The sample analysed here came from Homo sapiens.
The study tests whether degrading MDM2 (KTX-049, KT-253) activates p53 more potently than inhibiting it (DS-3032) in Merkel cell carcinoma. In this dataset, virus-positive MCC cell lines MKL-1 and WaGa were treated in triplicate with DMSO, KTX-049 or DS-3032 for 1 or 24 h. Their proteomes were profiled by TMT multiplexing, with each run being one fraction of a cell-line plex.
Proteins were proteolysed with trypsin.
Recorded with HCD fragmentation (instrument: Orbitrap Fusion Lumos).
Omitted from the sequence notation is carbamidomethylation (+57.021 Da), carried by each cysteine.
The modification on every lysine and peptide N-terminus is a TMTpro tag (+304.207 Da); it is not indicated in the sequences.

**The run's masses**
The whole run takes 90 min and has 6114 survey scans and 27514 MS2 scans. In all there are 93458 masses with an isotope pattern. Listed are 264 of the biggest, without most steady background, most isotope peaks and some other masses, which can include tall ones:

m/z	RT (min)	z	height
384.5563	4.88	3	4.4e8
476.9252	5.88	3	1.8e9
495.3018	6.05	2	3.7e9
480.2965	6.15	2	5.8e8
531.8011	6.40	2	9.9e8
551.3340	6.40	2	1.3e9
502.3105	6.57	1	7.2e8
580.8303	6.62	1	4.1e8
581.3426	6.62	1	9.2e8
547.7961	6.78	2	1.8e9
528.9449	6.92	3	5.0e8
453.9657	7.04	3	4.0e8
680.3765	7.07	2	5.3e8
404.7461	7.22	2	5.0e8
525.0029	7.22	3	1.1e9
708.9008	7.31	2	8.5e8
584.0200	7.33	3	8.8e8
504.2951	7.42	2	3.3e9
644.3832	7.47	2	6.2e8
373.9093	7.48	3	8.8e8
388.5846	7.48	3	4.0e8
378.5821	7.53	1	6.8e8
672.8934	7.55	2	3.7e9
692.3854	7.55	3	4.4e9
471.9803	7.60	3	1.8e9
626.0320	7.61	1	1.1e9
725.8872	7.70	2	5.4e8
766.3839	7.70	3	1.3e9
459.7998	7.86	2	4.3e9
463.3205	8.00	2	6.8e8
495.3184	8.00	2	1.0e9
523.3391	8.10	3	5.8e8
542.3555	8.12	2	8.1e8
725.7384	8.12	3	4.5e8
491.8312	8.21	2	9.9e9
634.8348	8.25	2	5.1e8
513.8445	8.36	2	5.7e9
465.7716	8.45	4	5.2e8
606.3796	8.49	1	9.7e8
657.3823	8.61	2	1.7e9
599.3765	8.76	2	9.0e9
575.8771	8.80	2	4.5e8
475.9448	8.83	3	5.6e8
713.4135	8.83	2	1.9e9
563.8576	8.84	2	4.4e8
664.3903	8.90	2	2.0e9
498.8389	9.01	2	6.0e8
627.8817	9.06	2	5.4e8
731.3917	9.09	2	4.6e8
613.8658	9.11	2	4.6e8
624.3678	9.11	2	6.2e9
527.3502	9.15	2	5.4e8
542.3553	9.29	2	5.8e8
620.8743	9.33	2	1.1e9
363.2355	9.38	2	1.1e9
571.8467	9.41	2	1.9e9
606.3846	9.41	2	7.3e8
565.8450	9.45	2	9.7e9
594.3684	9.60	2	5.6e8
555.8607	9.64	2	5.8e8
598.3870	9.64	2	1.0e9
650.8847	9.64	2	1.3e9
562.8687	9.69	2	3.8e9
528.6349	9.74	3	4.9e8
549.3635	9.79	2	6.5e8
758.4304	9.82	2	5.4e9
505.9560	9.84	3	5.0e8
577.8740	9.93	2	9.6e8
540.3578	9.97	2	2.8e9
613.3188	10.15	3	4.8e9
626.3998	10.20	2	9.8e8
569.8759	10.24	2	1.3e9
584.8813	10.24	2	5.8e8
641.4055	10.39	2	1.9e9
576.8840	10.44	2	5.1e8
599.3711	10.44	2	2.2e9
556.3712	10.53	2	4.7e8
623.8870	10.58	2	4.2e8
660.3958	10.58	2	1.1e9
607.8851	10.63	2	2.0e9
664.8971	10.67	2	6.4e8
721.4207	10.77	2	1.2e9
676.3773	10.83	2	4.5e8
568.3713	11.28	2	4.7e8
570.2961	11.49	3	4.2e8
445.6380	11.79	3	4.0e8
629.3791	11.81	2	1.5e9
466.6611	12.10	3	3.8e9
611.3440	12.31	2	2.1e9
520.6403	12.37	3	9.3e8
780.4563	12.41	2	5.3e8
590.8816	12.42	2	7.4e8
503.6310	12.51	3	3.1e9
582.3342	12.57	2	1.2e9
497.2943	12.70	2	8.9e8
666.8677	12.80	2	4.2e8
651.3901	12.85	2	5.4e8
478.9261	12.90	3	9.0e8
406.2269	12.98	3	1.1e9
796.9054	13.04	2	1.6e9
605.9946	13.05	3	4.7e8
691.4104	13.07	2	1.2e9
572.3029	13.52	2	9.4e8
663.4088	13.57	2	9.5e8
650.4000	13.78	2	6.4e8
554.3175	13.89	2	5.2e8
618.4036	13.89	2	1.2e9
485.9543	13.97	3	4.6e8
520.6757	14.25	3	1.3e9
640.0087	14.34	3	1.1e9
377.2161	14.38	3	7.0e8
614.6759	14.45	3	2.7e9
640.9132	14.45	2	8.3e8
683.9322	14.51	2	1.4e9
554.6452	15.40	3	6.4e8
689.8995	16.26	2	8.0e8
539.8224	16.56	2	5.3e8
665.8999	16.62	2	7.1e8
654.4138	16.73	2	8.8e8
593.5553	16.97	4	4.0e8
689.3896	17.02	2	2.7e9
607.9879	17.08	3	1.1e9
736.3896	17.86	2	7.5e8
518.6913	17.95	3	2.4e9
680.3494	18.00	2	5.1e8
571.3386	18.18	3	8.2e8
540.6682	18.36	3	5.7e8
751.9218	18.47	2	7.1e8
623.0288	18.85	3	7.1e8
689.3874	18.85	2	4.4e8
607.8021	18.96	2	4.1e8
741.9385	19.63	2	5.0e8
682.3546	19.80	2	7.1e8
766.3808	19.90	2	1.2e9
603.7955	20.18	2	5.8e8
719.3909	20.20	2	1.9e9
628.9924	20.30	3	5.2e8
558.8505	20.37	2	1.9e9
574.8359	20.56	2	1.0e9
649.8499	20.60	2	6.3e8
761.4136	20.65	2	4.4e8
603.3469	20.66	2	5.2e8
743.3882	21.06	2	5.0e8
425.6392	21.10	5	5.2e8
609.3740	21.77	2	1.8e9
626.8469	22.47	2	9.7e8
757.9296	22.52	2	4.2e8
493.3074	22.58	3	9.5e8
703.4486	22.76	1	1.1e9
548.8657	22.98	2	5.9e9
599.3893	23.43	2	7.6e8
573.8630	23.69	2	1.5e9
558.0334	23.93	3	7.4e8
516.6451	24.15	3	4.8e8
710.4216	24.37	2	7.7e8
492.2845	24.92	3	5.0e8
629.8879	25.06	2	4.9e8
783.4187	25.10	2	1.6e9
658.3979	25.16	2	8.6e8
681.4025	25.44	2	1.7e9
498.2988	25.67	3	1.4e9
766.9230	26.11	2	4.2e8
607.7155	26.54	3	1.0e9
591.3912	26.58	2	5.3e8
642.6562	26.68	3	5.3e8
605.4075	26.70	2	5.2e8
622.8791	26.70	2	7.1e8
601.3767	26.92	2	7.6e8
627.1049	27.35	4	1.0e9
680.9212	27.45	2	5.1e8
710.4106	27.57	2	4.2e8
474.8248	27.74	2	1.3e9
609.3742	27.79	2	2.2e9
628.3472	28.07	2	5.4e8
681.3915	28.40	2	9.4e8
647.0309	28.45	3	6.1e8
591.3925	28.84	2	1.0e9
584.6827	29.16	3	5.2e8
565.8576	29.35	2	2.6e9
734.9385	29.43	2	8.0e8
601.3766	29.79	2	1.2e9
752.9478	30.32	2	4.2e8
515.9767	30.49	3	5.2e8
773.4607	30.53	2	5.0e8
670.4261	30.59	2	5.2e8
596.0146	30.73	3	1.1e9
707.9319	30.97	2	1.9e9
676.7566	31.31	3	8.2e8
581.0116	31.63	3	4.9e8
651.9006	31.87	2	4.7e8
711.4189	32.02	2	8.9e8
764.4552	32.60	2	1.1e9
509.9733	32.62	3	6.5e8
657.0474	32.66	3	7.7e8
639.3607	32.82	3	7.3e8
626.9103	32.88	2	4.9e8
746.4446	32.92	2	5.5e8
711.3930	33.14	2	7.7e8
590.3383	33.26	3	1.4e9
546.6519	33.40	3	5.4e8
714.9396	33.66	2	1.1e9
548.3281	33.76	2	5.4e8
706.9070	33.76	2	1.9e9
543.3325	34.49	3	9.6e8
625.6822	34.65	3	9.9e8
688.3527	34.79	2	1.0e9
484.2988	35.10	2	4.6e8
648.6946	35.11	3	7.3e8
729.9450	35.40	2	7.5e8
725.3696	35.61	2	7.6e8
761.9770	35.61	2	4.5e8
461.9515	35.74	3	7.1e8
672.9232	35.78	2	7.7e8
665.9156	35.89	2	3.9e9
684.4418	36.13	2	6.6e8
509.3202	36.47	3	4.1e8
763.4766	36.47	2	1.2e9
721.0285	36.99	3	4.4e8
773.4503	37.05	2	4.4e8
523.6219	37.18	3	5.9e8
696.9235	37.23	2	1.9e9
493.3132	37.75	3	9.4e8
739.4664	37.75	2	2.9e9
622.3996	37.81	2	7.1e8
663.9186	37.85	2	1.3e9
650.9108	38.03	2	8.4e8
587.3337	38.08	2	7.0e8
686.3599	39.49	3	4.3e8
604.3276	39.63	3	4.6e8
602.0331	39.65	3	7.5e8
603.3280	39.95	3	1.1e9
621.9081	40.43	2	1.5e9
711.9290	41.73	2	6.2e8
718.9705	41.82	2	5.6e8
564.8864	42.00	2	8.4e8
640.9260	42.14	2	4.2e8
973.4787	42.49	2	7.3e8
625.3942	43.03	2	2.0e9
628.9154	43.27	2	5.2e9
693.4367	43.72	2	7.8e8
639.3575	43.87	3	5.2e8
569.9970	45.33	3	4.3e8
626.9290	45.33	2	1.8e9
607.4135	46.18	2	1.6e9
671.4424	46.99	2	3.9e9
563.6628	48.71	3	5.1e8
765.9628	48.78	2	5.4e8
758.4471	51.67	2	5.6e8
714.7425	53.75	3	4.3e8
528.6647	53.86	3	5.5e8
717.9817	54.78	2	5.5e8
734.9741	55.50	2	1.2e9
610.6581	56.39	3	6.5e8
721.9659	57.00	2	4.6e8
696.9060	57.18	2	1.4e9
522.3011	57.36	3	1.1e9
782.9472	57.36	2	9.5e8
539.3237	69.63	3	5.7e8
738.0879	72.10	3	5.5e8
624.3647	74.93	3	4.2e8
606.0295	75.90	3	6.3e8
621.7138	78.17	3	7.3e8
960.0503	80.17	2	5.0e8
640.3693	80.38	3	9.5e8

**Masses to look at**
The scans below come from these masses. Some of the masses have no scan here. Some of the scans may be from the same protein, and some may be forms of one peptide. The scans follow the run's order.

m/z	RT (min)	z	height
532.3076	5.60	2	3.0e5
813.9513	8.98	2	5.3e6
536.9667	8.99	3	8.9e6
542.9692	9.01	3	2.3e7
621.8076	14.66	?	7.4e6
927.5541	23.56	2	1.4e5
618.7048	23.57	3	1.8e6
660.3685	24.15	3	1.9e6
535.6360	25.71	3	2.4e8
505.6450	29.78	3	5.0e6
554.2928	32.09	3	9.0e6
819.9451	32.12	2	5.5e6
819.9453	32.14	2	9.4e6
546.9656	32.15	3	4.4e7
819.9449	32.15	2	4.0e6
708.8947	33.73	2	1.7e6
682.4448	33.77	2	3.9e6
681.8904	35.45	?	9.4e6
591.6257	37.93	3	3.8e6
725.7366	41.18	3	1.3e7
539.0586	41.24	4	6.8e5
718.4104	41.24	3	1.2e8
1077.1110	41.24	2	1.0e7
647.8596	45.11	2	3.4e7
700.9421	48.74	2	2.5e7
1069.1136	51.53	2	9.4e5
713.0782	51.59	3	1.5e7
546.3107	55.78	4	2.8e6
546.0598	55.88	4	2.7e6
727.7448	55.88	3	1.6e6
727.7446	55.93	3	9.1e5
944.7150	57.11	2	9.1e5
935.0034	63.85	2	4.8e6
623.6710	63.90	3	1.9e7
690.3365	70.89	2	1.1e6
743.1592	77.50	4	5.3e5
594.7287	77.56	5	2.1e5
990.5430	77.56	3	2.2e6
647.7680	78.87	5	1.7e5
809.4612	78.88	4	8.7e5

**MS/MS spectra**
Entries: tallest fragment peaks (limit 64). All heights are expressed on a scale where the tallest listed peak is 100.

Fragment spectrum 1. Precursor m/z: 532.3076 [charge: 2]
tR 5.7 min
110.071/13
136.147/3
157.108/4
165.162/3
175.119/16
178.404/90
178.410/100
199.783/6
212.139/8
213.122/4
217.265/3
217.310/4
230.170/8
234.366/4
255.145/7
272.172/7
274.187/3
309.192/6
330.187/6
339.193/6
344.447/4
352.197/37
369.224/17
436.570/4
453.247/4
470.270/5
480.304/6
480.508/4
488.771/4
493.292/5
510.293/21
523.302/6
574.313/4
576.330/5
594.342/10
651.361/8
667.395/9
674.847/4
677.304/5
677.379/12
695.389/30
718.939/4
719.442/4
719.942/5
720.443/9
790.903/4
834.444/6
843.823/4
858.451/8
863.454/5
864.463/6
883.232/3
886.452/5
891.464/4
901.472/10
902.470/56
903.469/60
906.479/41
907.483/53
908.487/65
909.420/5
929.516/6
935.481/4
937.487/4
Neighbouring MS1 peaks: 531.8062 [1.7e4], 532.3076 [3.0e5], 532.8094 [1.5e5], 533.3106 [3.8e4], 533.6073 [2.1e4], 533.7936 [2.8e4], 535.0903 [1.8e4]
Plausible peptides:
1. STTTPPR, 98%
Source protein: Helicase SRCAP (SRCAP, Q6ZRS2)
Peaks accounted for:
- 157.11: y1-H2O
- 175.12: y1
- 255.15: y2-NH3
- 272.17: y2
- 352.20: y3-NH3
- 369.22: y3
- 453.25: y4-NH3
- 470.27: y4
- 493.29: b2
- 523.30: prec-H2O²⁺
- 576.33: b3-H2O
- 594.34: b3
- 667.40: a4
- 677.38: b4-H2O
- 695.39: b4

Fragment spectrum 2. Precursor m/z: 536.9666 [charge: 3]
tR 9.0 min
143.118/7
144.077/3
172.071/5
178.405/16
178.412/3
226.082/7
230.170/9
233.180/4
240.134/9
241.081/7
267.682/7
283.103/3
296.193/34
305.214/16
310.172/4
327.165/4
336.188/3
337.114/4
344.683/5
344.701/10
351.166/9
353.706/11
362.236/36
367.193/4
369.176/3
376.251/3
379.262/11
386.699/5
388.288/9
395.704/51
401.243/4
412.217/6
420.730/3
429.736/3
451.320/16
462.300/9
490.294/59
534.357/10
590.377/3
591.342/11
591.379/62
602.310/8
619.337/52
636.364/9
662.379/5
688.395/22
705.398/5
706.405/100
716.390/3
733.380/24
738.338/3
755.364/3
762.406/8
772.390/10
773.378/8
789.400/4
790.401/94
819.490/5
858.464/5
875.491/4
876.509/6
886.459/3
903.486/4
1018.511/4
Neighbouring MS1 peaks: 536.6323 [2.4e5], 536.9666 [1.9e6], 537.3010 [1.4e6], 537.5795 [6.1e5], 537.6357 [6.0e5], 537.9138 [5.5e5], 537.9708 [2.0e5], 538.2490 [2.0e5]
Plausible peptides:
1. GQENGLDGT[Dehydrated]K, 90%
Source protein: Ubiquitin-associated protein 2-like (UBAP2L, Q14157)
Peaks accounted for:
- 144.08: int NG-CO
- 172.07: int NG
- 267.68: y2²⁺
- 296.19: y3²⁺
- 305.21: cleaved tag
- 344.70: y4-H2O²⁺
- 353.71: y4²⁺
- 362.24: b1
- 369.18: int LDGT[Dehydrated]
- 401.24: y5-H2O²⁺
- 451.32: y1
- 462.30: a2
- 490.29: b2
- 534.36: y2
- 591.34: a3
- 591.38: y3
- 602.31: b3-NH3
- 619.34: b3
- 688.40: y4-H2O
- 706.41: y4
- 733.38: b4
- 762.41: a5
- 772.39: b5-H2O
- 773.38: b5-NH3
- 790.40: b5
- 819.49: y5
- 875.49: a6
- 876.51: y6
- 886.46: b6-NH3
- 903.49: b6
- 1018.51: b7

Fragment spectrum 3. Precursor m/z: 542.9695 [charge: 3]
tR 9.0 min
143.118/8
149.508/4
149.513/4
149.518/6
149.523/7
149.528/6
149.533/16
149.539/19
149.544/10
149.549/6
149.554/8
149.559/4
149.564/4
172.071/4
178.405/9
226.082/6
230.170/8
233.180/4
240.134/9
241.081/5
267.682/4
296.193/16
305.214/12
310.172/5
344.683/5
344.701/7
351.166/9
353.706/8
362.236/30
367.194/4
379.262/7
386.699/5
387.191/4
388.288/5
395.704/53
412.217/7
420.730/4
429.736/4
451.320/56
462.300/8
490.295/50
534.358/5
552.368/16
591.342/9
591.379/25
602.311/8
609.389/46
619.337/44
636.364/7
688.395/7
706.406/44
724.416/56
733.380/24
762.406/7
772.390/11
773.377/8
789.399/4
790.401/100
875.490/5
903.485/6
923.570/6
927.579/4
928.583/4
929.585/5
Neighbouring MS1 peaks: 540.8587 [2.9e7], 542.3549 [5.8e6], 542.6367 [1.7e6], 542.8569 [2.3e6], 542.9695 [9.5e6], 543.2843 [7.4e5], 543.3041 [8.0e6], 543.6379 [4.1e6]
Against scan 2, this peptide measures about 18.01 Da heavier. Shared peaks include scan 2's b1, b2, b3, b4, b5, b6 and y1. Moved by the same mass: that scan's y2 to 552.37, y3 to 609.39, y4 to 724.42.
Plausible peptides:
1. GQENGLDGTK, 99%
Source protein: Ubiquitin-associated protein 2-like (UBAP2L, Q14157)
Peaks accounted for:
- 172.07: int NG
- 267.68: y2-H2O²⁺
- 296.19: y3-H2O²⁺
- 305.21: cleaved tag
- 353.71: y4-H2O²⁺
- 362.24: b1
- 451.32: y1
- 462.30: a2
- 490.30: b2
- 534.36: y2-H2O
- 552.37: y2
- 591.34: a3
- 591.38: y3-H2O
- 602.31: b3-NH3
- 609.39: y3
- 619.34: b3
- 706.41: y4-H2O
- 724.42: y4
- 733.38: b4
- 762.41: a5
- 772.39: b5-H2O
- 773.38: b5-NH3
- 790.40: b5
- 875.49: a6
- 903.49: b6

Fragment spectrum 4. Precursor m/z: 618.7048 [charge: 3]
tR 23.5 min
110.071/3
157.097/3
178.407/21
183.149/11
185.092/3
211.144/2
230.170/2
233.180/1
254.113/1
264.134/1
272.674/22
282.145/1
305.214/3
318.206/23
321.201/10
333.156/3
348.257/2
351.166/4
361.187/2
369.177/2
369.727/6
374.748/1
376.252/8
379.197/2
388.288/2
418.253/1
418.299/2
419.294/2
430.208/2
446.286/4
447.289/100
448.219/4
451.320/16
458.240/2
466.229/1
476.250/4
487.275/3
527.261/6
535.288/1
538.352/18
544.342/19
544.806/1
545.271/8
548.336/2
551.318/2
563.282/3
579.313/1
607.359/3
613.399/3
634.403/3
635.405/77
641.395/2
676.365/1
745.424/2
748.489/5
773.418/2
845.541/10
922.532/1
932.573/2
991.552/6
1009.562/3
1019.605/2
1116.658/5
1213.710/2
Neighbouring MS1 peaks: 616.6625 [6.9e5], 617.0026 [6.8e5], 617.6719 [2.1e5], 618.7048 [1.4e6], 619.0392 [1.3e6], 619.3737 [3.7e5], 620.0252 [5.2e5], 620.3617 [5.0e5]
Plausible peptides:
1. AAPPPPSSPLPSK, 99%
Source protein: Ubiquitin-associated protein 2-like (UBAP2L, Q14157)
Peaks accounted for:
- 157.10: int PS-CO
- 183.15: int PL-CO
- 185.09: int PS
- 211.14: int PL
- 264.13: int PPS-H2O
- 282.15: int PPS
- 305.21: cleaved tag
- 318.21: y3²⁺
- 348.26: a1
- 369.18: int PPSS
- 374.75: y4²⁺
- 376.25: b1
- 379.20: int PPPS
- 419.29: a2
- 447.29: b2
- 451.32: y1
- 466.23: int PPPSS
- 476.25: int PPPPS
- 538.35: y2
- 544.34: b3
- 563.28: int PPPPSS
- 579.31: int PPSSPL
- 607.36: y9²⁺
- 613.40: a4
- 635.41: y3
- 641.40: b4
- 748.49: y4
- 845.54: y5
- 922.53: b7
- 932.57: y6
- 991.55: b8-H2O
- 1009.56: b8
- 1019.61: y7
- 1116.66: y8
- 1213.71: y9

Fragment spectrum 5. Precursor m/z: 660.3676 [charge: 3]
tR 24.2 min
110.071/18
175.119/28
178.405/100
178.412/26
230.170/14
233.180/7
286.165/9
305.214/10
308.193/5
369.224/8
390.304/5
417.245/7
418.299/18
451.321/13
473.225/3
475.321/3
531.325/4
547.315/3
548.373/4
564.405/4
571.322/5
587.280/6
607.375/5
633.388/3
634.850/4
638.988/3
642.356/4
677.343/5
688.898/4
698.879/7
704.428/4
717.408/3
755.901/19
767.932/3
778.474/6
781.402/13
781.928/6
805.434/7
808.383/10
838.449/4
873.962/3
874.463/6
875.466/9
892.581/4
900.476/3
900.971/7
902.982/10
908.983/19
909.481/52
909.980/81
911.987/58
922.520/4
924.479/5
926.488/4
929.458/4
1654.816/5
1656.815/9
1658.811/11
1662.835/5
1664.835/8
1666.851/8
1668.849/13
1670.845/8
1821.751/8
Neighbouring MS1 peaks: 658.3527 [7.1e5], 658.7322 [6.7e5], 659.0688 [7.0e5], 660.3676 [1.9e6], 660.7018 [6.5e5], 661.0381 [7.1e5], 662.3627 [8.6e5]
Plausible peptides: none found

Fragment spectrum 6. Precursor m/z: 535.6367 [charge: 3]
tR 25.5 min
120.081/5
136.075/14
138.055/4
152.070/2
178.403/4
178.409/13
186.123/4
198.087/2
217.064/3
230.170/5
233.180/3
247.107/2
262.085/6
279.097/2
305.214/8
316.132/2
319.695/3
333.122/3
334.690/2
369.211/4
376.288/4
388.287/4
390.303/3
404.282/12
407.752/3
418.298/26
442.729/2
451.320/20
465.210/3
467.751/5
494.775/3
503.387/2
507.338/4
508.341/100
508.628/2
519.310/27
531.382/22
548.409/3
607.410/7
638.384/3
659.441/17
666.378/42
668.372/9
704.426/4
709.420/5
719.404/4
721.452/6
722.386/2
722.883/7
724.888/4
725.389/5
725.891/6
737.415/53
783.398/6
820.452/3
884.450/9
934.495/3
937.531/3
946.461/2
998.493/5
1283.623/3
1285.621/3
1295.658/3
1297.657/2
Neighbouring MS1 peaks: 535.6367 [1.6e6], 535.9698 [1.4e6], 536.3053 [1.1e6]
Plausible peptides:
1. LIQYDCGK, 99%
Source protein: Helicase SRCAP (SRCAP, Q6ZRS2)
Peaks accounted for:
- 136.08: immonium Y
- 279.10: int YD
- 305.21: cleaved tag
- 334.69: y3²⁺
- 390.30: a1
- 418.30: b1
- 451.32: y1
- 503.39: a2
- 508.34: y2
- 531.38: b2
- 659.44: b3
- 668.37: y3
- 783.40: y4
- 937.53: b5
- 946.46: y5

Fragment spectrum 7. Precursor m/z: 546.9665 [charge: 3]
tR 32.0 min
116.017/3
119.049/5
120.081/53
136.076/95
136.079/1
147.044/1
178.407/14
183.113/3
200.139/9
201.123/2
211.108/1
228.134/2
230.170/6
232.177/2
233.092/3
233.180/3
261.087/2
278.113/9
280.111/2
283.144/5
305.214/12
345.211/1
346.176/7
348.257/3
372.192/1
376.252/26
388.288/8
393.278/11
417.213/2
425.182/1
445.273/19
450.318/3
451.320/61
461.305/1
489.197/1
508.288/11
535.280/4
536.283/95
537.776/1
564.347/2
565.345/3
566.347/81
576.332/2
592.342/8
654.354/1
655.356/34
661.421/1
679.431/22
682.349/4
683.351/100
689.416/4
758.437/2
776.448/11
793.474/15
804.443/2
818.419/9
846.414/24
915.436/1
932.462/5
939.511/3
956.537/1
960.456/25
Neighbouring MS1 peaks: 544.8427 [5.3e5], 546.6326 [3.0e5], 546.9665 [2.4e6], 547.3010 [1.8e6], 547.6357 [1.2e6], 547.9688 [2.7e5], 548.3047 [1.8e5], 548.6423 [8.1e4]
Plausible peptides:
1. ACFYNLDK, 99%
Source protein: Splicing factor 45 (RBM17, Q96I25)
Peaks accounted for:
- 120.08: immonium F
- 136.08: immonium Y
- 200.14: int NL-CO
- 228.13: int NL
- 278.11: int YN
- 305.21: cleaved tag
- 348.26: a1
- 376.25: b1
- 425.18: int FYN
- 451.32: y1
- 508.29: a2
- 536.28: b2
- 566.35: y2
- 655.36: a3
- 661.42: y3-H2O
- 679.43: y3
- 683.35: b3
- 776.45: y4-NH3
- 793.47: y4
- 818.42: a4
- 846.41: b4
- 932.46: a5
- 939.51: y5-NH3
- 956.54: y5
- 960.46: b5

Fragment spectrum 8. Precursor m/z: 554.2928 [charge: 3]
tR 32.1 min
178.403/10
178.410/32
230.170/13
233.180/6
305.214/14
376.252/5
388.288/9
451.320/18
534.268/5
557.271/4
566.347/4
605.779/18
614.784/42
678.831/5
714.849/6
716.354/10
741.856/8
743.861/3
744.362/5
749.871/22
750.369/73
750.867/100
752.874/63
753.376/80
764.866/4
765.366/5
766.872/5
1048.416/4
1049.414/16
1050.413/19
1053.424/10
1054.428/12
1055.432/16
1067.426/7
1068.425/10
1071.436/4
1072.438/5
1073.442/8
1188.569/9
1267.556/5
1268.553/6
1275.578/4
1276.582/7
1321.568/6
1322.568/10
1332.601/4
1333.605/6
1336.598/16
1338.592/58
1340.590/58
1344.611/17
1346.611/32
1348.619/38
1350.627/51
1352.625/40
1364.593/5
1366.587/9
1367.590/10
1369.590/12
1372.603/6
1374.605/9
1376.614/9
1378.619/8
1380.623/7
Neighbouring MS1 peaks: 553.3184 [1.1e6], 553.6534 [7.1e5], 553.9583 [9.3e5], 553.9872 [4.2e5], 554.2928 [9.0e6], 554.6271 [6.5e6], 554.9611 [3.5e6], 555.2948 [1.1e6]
Plausible peptides: no confident match

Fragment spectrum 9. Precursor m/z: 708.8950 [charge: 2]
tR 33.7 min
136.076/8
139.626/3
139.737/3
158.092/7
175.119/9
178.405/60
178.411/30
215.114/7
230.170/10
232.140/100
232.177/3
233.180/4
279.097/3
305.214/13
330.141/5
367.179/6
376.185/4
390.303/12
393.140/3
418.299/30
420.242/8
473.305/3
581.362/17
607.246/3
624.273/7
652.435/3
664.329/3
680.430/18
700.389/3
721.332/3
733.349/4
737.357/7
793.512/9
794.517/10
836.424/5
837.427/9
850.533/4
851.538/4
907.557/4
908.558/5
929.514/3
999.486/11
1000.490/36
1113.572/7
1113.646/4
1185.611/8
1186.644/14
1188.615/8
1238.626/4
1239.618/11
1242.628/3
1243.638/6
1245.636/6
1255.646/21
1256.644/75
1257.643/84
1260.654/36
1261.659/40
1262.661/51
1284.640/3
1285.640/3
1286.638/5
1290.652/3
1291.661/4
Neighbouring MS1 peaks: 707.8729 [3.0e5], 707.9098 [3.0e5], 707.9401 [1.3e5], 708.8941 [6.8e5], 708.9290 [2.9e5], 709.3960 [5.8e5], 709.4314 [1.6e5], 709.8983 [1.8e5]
Plausible peptides:
1. IYVIGGYDGR, 99%
Source protein: Kelch-like protein 12 (KLHL12, Q53G59)
Peaks accounted for:
- 136.08: immonium Y
- 158.09: y1-NH3
- 175.12: y1
- 215.11: y2-NH3
- 232.14: y2
- 305.21: cleaved tag
- 330.14: y3-NH3
- 390.30: a1
- 393.14: int GGYD
- 418.30: b1
- 581.36: b2
- 607.25: y6-NH3
- 624.27: y6
- 652.44: a3
- 680.43: b3
- 737.36: y7
- 793.51: b4
- 836.42: y8
- 850.53: b5
- 907.56: b6
- 999.49: y9

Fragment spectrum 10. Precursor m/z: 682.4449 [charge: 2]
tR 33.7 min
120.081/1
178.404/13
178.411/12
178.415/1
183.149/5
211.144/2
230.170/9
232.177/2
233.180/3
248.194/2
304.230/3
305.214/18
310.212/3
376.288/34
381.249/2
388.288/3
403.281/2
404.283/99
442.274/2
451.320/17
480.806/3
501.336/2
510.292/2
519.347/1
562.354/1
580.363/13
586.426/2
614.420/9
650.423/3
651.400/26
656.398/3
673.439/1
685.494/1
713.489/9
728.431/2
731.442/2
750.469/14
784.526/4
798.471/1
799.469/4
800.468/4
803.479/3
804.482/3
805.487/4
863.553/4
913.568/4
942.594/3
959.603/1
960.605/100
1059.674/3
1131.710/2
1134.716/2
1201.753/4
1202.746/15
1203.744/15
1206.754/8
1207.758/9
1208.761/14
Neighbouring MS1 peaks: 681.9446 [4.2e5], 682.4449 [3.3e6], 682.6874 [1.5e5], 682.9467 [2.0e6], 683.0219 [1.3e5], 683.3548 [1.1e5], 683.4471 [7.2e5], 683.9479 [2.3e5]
Plausible peptides:
1. VPLVAEK, 99%
Source protein: Glycine--tRNA ligase (GARS1, P41250)
Peaks accounted for:
- 183.15: int PL-CO
- 211.14: int PL
- 305.21: cleaved tag
- 310.21: int PLV
- 376.29: a1
- 381.25: int PLVA
- 404.28: b1
- 451.32: y1
- 480.81: y6²⁺
- 501.34: b2
- 510.29: int PLVAE
- 562.35: y2-H2O
- 580.36: y2
- 586.43: a3
- 614.42: b3
- 651.40: y3
- 673.44: prec-H2O²⁺
- 685.49: a4
- 713.49: b4
- 750.47: y4
- 784.53: b5
- 863.55: y5
- 913.57: b6
- 942.59: y6-H2O
- 960.61: y6

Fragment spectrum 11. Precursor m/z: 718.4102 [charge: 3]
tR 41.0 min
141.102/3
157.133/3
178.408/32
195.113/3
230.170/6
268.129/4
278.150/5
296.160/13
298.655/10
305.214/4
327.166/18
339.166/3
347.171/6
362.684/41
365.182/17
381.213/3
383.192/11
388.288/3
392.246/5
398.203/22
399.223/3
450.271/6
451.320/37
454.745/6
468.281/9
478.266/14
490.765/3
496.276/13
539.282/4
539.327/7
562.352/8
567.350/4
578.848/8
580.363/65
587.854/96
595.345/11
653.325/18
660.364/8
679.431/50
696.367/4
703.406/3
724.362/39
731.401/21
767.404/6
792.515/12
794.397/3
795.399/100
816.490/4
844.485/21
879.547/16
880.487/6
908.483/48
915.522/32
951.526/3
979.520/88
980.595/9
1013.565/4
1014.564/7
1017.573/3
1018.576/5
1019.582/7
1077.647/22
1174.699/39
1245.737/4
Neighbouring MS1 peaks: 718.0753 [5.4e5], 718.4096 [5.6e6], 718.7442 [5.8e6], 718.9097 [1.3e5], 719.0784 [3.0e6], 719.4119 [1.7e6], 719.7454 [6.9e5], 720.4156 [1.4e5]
Plausible peptides:
1. SM[Oxidation]GGAAIAPPTSLVEK, 99%
Source protein: Splicing factor 45 (RBM17, Q96I25)
Peaks accounted for:
- 195.11: int PP
- 278.15: int PPT-H2O
- 296.16: int PPT
- 305.21: cleaved tag
- 383.19: int PPTS
- 392.25: b1
- 399.22: int PTSL
- 451.32: y1
- 496.28: int PPTSL
- 539.28: b2
- 539.33: y7²⁺
- 562.35: y2-H2O
- 578.85: y8-H2O²⁺
- 580.36: y2
- 587.85: y8²⁺
- 595.35: int PPTSLV
- 653.33: b4
- 660.36: b5-CH4SO
- 679.43: y3
- 696.37: a5
- 724.36: b5
- 731.40: b6-CH4SO
- 767.40: a6
- 792.52: y4
- 795.40: b6
- 844.49: b7-CH4SO
- 879.55: y5
- 880.49: a7
- 908.48: b7
- 915.52: b8-CH4SO
- 951.53: a8
- 979.52: b8
- 980.60: y6
- 1077.65: y7
- 1174.70: y8
- 1245.74: y9

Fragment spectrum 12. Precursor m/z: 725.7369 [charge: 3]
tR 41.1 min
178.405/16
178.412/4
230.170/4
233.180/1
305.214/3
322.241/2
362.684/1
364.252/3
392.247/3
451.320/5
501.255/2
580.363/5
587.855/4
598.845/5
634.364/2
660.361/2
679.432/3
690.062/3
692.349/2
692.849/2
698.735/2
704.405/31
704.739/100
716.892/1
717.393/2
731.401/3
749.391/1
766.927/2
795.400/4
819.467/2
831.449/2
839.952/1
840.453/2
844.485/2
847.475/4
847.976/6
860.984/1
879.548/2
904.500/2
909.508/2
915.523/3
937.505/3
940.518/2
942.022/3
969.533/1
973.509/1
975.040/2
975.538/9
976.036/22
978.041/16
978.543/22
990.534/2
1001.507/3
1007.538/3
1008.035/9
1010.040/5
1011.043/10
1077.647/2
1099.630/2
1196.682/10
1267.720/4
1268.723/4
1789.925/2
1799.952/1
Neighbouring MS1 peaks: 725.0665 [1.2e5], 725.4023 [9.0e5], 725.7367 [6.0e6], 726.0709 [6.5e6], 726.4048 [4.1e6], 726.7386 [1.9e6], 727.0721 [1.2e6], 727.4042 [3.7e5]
Plausible peptides: no reliable match

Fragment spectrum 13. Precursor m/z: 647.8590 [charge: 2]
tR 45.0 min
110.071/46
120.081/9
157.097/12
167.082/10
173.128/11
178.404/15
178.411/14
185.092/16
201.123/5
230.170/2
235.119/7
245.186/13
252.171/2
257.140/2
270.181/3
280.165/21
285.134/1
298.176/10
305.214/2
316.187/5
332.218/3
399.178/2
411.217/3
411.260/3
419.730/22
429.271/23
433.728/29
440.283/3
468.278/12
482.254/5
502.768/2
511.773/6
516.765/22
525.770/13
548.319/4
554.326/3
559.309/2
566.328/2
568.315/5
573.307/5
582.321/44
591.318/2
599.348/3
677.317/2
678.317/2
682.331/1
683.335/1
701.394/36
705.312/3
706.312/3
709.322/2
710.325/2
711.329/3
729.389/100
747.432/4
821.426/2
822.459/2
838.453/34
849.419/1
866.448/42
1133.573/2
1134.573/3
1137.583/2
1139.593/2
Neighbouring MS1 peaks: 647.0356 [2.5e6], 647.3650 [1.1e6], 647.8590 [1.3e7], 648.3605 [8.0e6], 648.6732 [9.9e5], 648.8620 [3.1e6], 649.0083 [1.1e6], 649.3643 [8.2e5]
Plausible peptides:
1. YNFHPSLL, 99%
Source protein: GPI-N-acetylgalactosamine transferase PGAP4 (PGAP4, Q9BRR3)
Peaks accounted for:
- 110.07: immonium H
- 120.08: immonium F
- 157.10: int PS-CO
- 167.08: int PS-H2O
- 173.13: int SL-CO
- 185.09: int PS
- 201.12: int SL
- 235.12: int HP
- 245.19: y2
- 257.14: int FH-CO
- 280.17: int PSL-H2O
- 285.13: int FH
- 298.18: int PSL
- 305.21: cleaved tag
- 332.22: y3
- 399.18: int NFH
- 411.26: y4-H2O
- 429.27: y4
- 433.73: b4²⁺
- 440.28: a1
- 468.28: b1
- 482.25: b5²⁺
- 516.77: b6-H2O²⁺
- 525.77: b6²⁺
- 548.32: y5-H2O
- 554.33: a2
- 566.33: y5
- 573.31: b7-H2O²⁺
- 582.32: b2
- 701.39: a3
- 729.39: b3
- 838.45: a4
- 849.42: b4-NH3
- 866.45: b4

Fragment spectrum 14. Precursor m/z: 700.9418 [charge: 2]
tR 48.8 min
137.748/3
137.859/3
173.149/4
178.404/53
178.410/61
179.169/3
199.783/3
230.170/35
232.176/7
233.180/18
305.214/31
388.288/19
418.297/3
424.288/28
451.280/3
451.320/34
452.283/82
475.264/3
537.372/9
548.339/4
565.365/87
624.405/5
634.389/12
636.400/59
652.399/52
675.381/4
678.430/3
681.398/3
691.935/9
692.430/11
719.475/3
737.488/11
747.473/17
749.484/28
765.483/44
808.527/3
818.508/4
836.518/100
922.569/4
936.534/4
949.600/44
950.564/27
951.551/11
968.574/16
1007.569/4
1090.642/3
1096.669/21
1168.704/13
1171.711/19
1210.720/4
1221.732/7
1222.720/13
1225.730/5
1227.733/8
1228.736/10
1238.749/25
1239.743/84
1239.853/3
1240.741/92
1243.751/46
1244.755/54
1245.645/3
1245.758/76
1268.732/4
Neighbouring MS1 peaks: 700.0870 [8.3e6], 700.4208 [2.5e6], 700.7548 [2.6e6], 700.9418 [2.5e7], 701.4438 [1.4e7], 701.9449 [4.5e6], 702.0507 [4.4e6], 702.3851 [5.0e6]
Plausible peptides:
1. FLSLANK, 99%
Source protein: RING finger protein 207 (RNF207, Q6ZRF8) (or a close relative)
Peaks accounted for:
- 305.21: cleaved tag
- 424.29: a1
- 451.32: y1
- 452.28: b1
- 537.37: a2
- 548.34: y2-NH3
- 565.37: b2
- 624.41: a3
- 634.39: b3-H2O
- 636.40: y3
- 652.40: b3
- 691.94: prec-H2O²⁺
- 692.43: prec-NH3²⁺
- 737.49: a4
- 747.47: b4-H2O
- 749.48: y4
- 765.48: b4
- 808.53: a5
- 818.51: b5-H2O
- 836.52: b5
- 922.57: a6
- 949.60: y6
- 950.56: b6

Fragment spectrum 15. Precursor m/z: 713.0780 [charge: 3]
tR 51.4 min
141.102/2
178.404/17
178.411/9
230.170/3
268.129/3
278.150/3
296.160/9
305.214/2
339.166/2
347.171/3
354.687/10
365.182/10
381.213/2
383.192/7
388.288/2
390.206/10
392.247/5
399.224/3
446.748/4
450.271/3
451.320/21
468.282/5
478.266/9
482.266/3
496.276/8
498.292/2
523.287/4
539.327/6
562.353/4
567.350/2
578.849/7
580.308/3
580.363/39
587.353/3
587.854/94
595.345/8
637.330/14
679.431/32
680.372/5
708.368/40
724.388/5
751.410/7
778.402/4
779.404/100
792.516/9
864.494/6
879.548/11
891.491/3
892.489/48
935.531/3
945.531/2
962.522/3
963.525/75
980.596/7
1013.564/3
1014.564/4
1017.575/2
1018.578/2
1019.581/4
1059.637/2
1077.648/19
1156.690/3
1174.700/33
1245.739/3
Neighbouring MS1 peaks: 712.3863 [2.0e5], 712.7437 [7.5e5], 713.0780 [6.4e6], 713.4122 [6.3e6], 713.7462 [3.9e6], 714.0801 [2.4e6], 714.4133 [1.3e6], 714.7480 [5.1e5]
Relative to scan 11, the neutral mass is about 16.00 Da lighter. Recurring here: that scan's y4, y5, y6, y7, y7²⁺, y8, y8²⁺ and y9. Moved by the same mass: that scan's b2 to 523.29, b4 to 637.33, b5 to 708.37, b6 to 779.40, b7 to 892.49.
Plausible peptides:
1. SMGGAAIAPPTSLVEK, 99%
Source protein: Splicing factor 45 (RBM17, Q96I25)
Peaks accounted for:
- 278.15: int PPT-H2O
- 296.16: int PPT
- 305.21: cleaved tag
- 383.19: int PPTS
- 392.25: b1
- 399.22: int PTSL
- 451.32: y1
- 496.28: int PPTSL
- 498.29: int PTSLV
- 523.29: b2
- 539.33: y7²⁺
- 562.35: y2-H2O
- 578.85: y8-H2O²⁺
- 580.31: b3
- 580.36: y2
- 587.85: y8²⁺
- 595.35: int PPTSLV
- 637.33: b4
- 679.43: y3
- 680.37: a5
- 708.37: b5
- 751.41: a6
- 779.40: b6
- 792.52: y4
- 864.49: y15-H2O²⁺
- 879.55: y5
- 892.49: b7
- 935.53: a8
- 963.53: b8
- 980.60: y6
- 1059.64: y7-H2O
- 1077.65: y7
- 1156.69: y8-H2O
- 1174.70: y8
- 1245.74: y9

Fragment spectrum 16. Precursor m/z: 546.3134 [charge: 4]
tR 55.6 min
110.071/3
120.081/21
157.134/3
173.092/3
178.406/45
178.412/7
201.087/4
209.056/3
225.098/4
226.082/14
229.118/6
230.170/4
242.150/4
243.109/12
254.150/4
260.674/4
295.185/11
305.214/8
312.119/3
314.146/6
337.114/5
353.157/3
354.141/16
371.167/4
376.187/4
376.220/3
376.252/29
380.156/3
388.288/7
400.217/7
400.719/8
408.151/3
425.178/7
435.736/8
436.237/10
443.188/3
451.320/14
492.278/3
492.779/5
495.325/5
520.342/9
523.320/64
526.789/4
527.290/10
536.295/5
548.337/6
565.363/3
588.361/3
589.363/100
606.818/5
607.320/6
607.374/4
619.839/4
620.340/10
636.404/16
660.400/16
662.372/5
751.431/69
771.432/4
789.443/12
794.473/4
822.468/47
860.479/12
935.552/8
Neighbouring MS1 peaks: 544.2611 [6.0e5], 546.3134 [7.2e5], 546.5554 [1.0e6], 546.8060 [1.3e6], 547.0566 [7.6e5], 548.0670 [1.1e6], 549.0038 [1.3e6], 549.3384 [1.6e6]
Plausible peptides:
1. DIEHALSVSVFNNK as its M+1 isotope, 35%
Source protein: Torsin-1A (TOR1A, O14656), if the peptide is right
Peaks accounted for:
- 110.07: immonium H
- 120.08: immonium F
- 305.21: cleaved tag
- 400.22: b4²⁺
- 400.72: b4²⁺ M+1
- 435.74: b5²⁺
- 436.24: b5²⁺ M+1
- 451.32: y1
- 492.28: b6²⁺
- 492.78: b6²⁺ M+1
- 526.79: b7-H2O²⁺
- 527.29: b7-H2O²⁺ M+1
- 548.34: y2-NH3
- 565.36: y2
- 619.84: b9-H2O²⁺
- 620.34: b9-H2O²⁺ M+1
- 662.37: b3
- 751.43: y11-H2O²⁺

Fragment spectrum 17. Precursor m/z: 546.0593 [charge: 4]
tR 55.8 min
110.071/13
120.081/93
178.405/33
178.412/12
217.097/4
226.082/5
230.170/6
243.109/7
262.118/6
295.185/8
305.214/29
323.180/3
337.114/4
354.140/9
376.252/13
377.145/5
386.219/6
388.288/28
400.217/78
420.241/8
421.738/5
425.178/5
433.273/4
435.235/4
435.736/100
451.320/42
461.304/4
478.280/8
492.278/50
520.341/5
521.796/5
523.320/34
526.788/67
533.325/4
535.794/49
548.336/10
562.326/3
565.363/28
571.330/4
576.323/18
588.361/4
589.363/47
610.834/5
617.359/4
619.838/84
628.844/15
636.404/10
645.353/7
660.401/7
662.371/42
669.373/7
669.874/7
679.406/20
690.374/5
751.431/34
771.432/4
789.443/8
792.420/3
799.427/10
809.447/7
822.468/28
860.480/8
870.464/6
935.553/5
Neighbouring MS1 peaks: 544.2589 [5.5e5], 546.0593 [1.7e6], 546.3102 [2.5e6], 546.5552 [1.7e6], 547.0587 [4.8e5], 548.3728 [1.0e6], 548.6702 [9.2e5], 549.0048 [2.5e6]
Plausible peptides:
1. DIEHALSVSVFNNK, 99%
Source protein: Torsin-1A (TOR1A, O14656)
Peaks accounted for:
- 110.07: immonium H
- 120.08: immonium F
- 262.12: int FN
- 305.21: cleaved tag
- 400.22: b4²⁺
- 420.24: b1
- 435.74: b5²⁺
- 451.32: y1
- 492.28: b6²⁺
- 526.79: b7-H2O²⁺
- 533.33: b2
- 535.79: b7²⁺
- 548.34: y2-NH3
- 565.36: y2
- 576.32: b8-H2O²⁺
- 619.84: b9-H2O²⁺
- 628.84: b9²⁺
- 662.37: b3
- 669.37: b10-H2O²⁺
- 669.87: b10-H2O²⁺ M+1
- 679.41: y3
- 751.43: y11-H2O²⁺
- 771.43: a4
- 799.43: b4
- 809.45: y4-NH3
- 870.46: b5

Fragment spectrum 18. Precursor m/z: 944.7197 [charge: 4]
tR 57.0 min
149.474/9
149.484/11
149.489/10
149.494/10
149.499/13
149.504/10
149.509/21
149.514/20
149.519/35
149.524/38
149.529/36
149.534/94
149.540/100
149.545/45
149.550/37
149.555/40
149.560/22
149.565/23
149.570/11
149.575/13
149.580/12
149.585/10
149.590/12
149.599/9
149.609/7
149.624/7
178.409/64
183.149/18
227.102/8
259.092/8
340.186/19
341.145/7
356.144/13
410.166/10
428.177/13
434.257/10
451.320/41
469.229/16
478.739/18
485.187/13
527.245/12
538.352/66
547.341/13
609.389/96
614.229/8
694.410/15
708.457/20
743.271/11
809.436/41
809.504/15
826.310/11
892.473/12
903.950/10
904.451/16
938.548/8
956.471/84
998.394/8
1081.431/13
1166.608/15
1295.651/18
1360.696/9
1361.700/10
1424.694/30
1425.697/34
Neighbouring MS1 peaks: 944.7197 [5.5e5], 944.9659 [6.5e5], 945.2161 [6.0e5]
Plausible peptides:
1. ELFDM[Oxidation]PLEEPSSSSVPSAPEEEEETVASK as its M+1 isotope, 90%
Source protein: Helicase SRCAP (SRCAP, Q6ZRS2)
Peaks accounted for:
- 340.19: int PLE
- 356.14: int EEP
- 434.26: b1
- 451.32: y1
- 469.23: int PLEE
- 485.19: int PEEE
- 538.35: y2
- 547.34: b2
- 609.39: y3
- 614.23: int PEEEE
- 694.41: b3
- 708.46: y4
- 743.27: int PEEEEE
- 809.44: b4
- 809.50: y5
- 892.47: b5-CH4SO
- 903.95: y14²⁺
- 904.45: y14²⁺ M+1
- 938.55: y6
- 956.47: b5
- 1166.61: b7
- 1295.65: b8
- 1360.70: b9-CH4SO
- 1361.70: b9-CH4SO M+1
- 1424.69: b9
- 1425.70: b9 M+1

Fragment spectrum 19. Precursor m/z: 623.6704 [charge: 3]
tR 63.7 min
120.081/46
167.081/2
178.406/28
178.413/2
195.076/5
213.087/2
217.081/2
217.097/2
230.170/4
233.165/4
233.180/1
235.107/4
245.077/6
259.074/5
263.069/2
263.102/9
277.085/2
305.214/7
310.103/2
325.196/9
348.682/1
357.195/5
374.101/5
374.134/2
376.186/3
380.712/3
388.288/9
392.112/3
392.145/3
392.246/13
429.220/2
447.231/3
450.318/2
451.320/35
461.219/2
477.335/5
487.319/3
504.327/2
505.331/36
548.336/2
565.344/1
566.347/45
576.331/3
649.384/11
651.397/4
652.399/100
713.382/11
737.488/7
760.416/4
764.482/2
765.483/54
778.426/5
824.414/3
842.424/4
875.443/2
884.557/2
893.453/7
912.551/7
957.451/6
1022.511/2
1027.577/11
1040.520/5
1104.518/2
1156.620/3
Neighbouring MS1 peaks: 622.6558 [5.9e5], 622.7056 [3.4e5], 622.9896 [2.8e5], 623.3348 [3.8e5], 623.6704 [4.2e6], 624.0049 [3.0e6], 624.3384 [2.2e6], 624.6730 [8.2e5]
Plausible peptides:
1. SIFIFDEM[Oxidation]DK, 85%
2. SLFLFDEM[Oxidation]DK, 10%
Source protein: Torsin-1A (TOR1A, O14656) (or a close relative)
Fragments explained for the leading candidate:
- 120.08: immonium F
- 217.08: int DE-CO
- 235.11: int FD-CO
- 245.08: int DE
- 259.07: int EM[Oxidation]-H2O
- 263.07: int M[Oxidation]D
- 263.10: int FD
- 277.09: int EM[Oxidation]
- 305.21: cleaved tag
- 325.20: y3-CH4SO²⁺
- 348.68: y3-NH3²⁺
- 357.20: y3²⁺
- 374.10: int DEM[Oxidation]-H2O
- 374.13: int FDE-H2O
- 376.19: int IFD
- 392.11: int DEM[Oxidation]
- 392.15: int FDE
- 392.25: b1
- 451.32: y1
- 477.34: a2
- 487.32: b2-H2O
- 505.33: b2
- 548.34: y2-H2O
- 566.35: y2
- 649.38: y3-CH4SO
- 652.40: b3
- 713.38: y3
- 737.49: a4
- 765.48: b4
- 778.43: y4-CH4SO
- 824.41: y4-H2O
- 842.42: y4
- 884.56: a5
- 893.45: y5-CH4SO
- 912.55: b5
- 957.45: y5
- 1027.58: b6
- 1040.52: y6-CH4SO
- 1104.52: y6
- 1156.62: b7

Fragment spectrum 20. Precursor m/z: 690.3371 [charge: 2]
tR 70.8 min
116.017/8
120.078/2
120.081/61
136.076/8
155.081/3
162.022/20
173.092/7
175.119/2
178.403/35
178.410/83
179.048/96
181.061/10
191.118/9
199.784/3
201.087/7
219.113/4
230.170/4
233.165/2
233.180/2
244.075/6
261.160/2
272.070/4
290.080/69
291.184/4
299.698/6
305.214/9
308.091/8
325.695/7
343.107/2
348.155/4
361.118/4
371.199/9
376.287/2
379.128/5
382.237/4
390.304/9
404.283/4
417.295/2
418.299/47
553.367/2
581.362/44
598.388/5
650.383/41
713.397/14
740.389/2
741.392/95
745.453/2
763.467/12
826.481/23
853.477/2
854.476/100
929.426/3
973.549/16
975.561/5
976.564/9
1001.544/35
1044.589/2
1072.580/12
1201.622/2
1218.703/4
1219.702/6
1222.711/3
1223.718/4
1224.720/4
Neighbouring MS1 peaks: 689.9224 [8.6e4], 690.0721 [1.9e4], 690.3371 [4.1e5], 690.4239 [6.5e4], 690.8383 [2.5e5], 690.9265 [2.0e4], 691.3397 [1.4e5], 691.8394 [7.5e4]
Plausible peptides:
1. LYCLFAEC, 99%
Source protein: Torsin-1A (TOR1A, O14656)
Peaks accounted for:
- 120.08: immonium F
- 136.08: immonium Y
- 173.09: int AE-CO
- 179.05: y1
- 191.12: int FA-CO
- 201.09: int AE
- 219.11: int FA
- 233.17: int LF-CO
- 261.16: int LF
- 290.08: y2-H2O
- 305.21: cleaved tag
- 308.09: y2
- 348.16: int FAE
- 361.12: y3-H2O
- 379.13: y3
- 390.30: a1
- 418.30: b1
- 553.37: a2
- 581.36: b2
- 713.40: a3
- 741.39: b3
- 826.48: a4
- 854.48: b4
- 973.55: a5
- 1001.54: b5
- 1044.59: a6
- 1072.58: b6
- 1201.62: b7

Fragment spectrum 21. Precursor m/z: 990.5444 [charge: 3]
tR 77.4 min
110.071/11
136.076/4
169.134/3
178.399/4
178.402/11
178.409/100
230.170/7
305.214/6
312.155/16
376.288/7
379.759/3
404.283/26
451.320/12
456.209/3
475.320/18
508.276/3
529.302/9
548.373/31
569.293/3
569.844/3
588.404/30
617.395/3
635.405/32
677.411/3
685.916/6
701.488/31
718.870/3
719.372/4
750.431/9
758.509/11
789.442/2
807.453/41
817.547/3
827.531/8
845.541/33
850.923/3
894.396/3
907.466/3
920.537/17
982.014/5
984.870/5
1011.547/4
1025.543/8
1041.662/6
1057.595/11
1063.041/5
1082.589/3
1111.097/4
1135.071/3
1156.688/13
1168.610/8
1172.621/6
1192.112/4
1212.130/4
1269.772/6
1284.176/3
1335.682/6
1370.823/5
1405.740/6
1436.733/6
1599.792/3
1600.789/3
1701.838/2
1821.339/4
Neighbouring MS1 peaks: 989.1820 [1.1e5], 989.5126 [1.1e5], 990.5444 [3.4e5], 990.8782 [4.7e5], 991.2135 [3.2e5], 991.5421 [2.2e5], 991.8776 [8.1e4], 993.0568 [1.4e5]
Plausible peptides:
1. VALIGSPVDLTYTYDHLGDSPK, 99%
Source protein: NADH-ubiquinone oxidoreductase 75 kDa subunit, mitochondrial (NDUFS1, P28331)
Peaks accounted for:
- 110.07: immonium H
- 136.08: immonium Y
- 305.21: cleaved tag
- 312.16: int PVD
- 376.29: a1
- 404.28: b1
- 451.32: y1
- 475.32: b2
- 529.30: y7²⁺
- 548.37: y2
- 588.40: b3
- 617.40: y3-H2O
- 635.41: y3
- 701.49: b4
- 718.87: y10²⁺
- 719.37: y10²⁺ M+1
- 750.43: y4
- 758.51: b5
- 789.44: y5-H2O
- 807.45: y5
- 817.55: a6
- 827.53: b6-H2O
- 845.54: b6
- 850.92: y12²⁺
- 907.47: y13²⁺
- 920.54: y6
- 984.87: prec-NH3³⁺
- 1025.54: b16²⁺
- 1041.66: b8
- 1057.60: y7
- 1063.04: y16²⁺
- 1135.07: y18²⁺
- 1156.69: b9
- 1172.62: y8
- 1269.77: b10
- 1335.68: y9
- 1370.82: b11
- 1436.73: y10
- 1599.79: y11
- 1600.79: y11 M+1

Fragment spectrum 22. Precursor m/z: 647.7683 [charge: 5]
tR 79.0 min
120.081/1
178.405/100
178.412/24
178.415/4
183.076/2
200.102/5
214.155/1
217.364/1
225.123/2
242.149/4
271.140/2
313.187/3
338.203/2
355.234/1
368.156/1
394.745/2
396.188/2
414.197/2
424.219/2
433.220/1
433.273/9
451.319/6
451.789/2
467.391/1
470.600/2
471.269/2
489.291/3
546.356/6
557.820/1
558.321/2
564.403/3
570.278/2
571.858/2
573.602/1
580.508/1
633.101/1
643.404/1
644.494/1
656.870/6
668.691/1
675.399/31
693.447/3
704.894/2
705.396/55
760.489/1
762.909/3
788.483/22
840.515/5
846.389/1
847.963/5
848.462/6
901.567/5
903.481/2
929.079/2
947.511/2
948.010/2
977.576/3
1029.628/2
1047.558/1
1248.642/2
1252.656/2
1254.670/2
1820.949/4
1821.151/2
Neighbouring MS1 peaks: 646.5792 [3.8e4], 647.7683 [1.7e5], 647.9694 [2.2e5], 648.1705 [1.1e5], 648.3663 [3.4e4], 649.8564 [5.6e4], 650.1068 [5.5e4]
Plausible peptides:
1. QLEILQLAQAQGLDPPTHHFELK, 99%
Source protein: Coiled-coil and C2 domain-containing protein 1B (CC2D1B, Q5T0F9)
Peaks accounted for:
- 120.08: immonium F
- 200.10: int AQ
- 214.16: int LQ-CO
- 242.15: int LQ
- 271.14: int AQA
- 313.19: int QLA
- 355.23: int ILQ
- 414.20: int QGLD
- 433.22: int PPTH
- 433.27: b1
- 451.32: y1
- 470.60: y9³⁺
- 489.29: y5²⁺
- 546.36: b2
- 557.82: y6²⁺
- 558.32: y6²⁺ M+1
- 564.40: y2
- 570.28: int PPTHH
- 656.87: y8²⁺
- 675.40: b3
- 693.45: y3
- 705.40: y9²⁺
- 760.49: a4
- 762.91: y10²⁺
- 788.48: b4
- 840.52: y4
- 847.96: y12²⁺
- 848.46: y12²⁺ M+1
- 901.57: b5
- 903.48: y13-NH3²⁺
- 947.51: y14²⁺
- 948.01: y14²⁺ M+1
- 977.58: y5
- 1029.63: b6

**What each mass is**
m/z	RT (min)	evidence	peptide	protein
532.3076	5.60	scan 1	STTTPPR	SRCAP
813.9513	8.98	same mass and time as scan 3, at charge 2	GQENGLDGTK	UBAP2L
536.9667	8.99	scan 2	GQENGLDGT[Dehydrated]K	UBAP2L
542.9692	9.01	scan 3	GQENGLDGTK	UBAP2L
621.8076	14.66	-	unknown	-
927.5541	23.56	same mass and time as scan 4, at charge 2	AAPPPPSSPLPSK	UBAP2L
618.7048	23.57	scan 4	AAPPPPSSPLPSK	UBAP2L
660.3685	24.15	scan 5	unknown	-
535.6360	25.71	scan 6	LIQYDCGK	SRCAP
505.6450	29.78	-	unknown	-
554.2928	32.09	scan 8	unknown	-
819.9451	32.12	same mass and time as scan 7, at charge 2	ACFYNLDK	RBM17
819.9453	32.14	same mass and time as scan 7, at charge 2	ACFYNLDK	RBM17
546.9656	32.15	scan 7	ACFYNLDK	RBM17
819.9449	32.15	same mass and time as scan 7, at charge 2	ACFYNLDK	RBM17
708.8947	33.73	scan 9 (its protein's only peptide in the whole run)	IYVIGGYDGR	KLHL12 (rests on one peptide)
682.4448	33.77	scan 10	VPLVAEK	GARS1
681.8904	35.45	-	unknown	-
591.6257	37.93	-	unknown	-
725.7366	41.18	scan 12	unknown	-
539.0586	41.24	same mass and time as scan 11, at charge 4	SM[Oxidation]GGAAIAPPTSLVEK	RBM17
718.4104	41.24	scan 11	SM[Oxidation]GGAAIAPPTSLVEK	RBM17
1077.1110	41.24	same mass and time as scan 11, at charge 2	SM[Oxidation]GGAAIAPPTSLVEK	RBM17
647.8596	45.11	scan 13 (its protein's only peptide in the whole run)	YNFHPSLL	PGAP4 (rests on one peptide)
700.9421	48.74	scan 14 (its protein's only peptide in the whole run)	FLSLANK	RNF207 (or a close relative) (rests on one peptide)
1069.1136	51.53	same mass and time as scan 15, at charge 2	SMGGAAIAPPTSLVEK	RBM17
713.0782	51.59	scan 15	SMGGAAIAPPTSLVEK	RBM17
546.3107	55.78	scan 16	DIEHALSVSVFNNK as its M+1 isotope (only a guess)	TOR1A, if the peptide is right
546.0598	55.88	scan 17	DIEHALSVSVFNNK	TOR1A
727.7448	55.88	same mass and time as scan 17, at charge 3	DIEHALSVSVFNNK	TOR1A
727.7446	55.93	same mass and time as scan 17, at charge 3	DIEHALSVSVFNNK	TOR1A
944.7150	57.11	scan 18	ELFDM[Oxidation]PLEEPSSSSVPSAPEEEEETVASK as its M+1 isotope	SRCAP
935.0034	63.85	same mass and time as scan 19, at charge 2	SIFIFDEM[Oxidation]DK	TOR1A (or a close relative)
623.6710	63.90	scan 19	SIFIFDEM[Oxidation]DK	TOR1A (or a close relative)
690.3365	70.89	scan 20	LYCLFAEC	TOR1A
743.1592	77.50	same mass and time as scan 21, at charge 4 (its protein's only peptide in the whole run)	VALIGSPVDLTYTYDHLGDSPK	NDUFS1 (rests on one peptide)
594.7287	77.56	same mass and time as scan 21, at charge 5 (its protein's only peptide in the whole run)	VALIGSPVDLTYTYDHLGDSPK	NDUFS1 (rests on one peptide)
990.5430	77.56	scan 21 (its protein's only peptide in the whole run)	VALIGSPVDLTYTYDHLGDSPK	NDUFS1 (rests on one peptide)
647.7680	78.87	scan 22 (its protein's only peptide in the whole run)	QLEILQLAQAQGLDPPTHHFELK	CC2D1B (rests on one peptide)
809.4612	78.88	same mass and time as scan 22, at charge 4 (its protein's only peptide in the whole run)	QLEILQLAQAQGLDPPTHHFELK	CC2D1B (rests on one peptide)

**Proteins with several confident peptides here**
- Scans 1, 6 and 18: 3 peptides of Helicase SRCAP (SRCAP, Q6ZRS2). These scans cover residues 2037-2044, 2208-2236 and 2422-2428 of its 3230 residues.
- Scans 2, 3 and 4: 2 peptides of Ubiquitin-associated protein 2-like (UBAP2L, Q14157). These scans cover residues 152-161 and 447-459 of its 1087 residues.
- Scans 7, 11 and 15: 2 peptides of Splicing factor 45 (RBM17, Q96I25). These scans cover residues 169-184 and 384-391 of its 401 residues.
- Scans 17, 19 and 20: 3 peptides of Torsin-1A (TOR1A, O14656). These scans cover residues 42-49, 165-174 and 235-248 of its 332 residues. 1 of the peptides could also come from a close relative. Scan 16 may belong here too.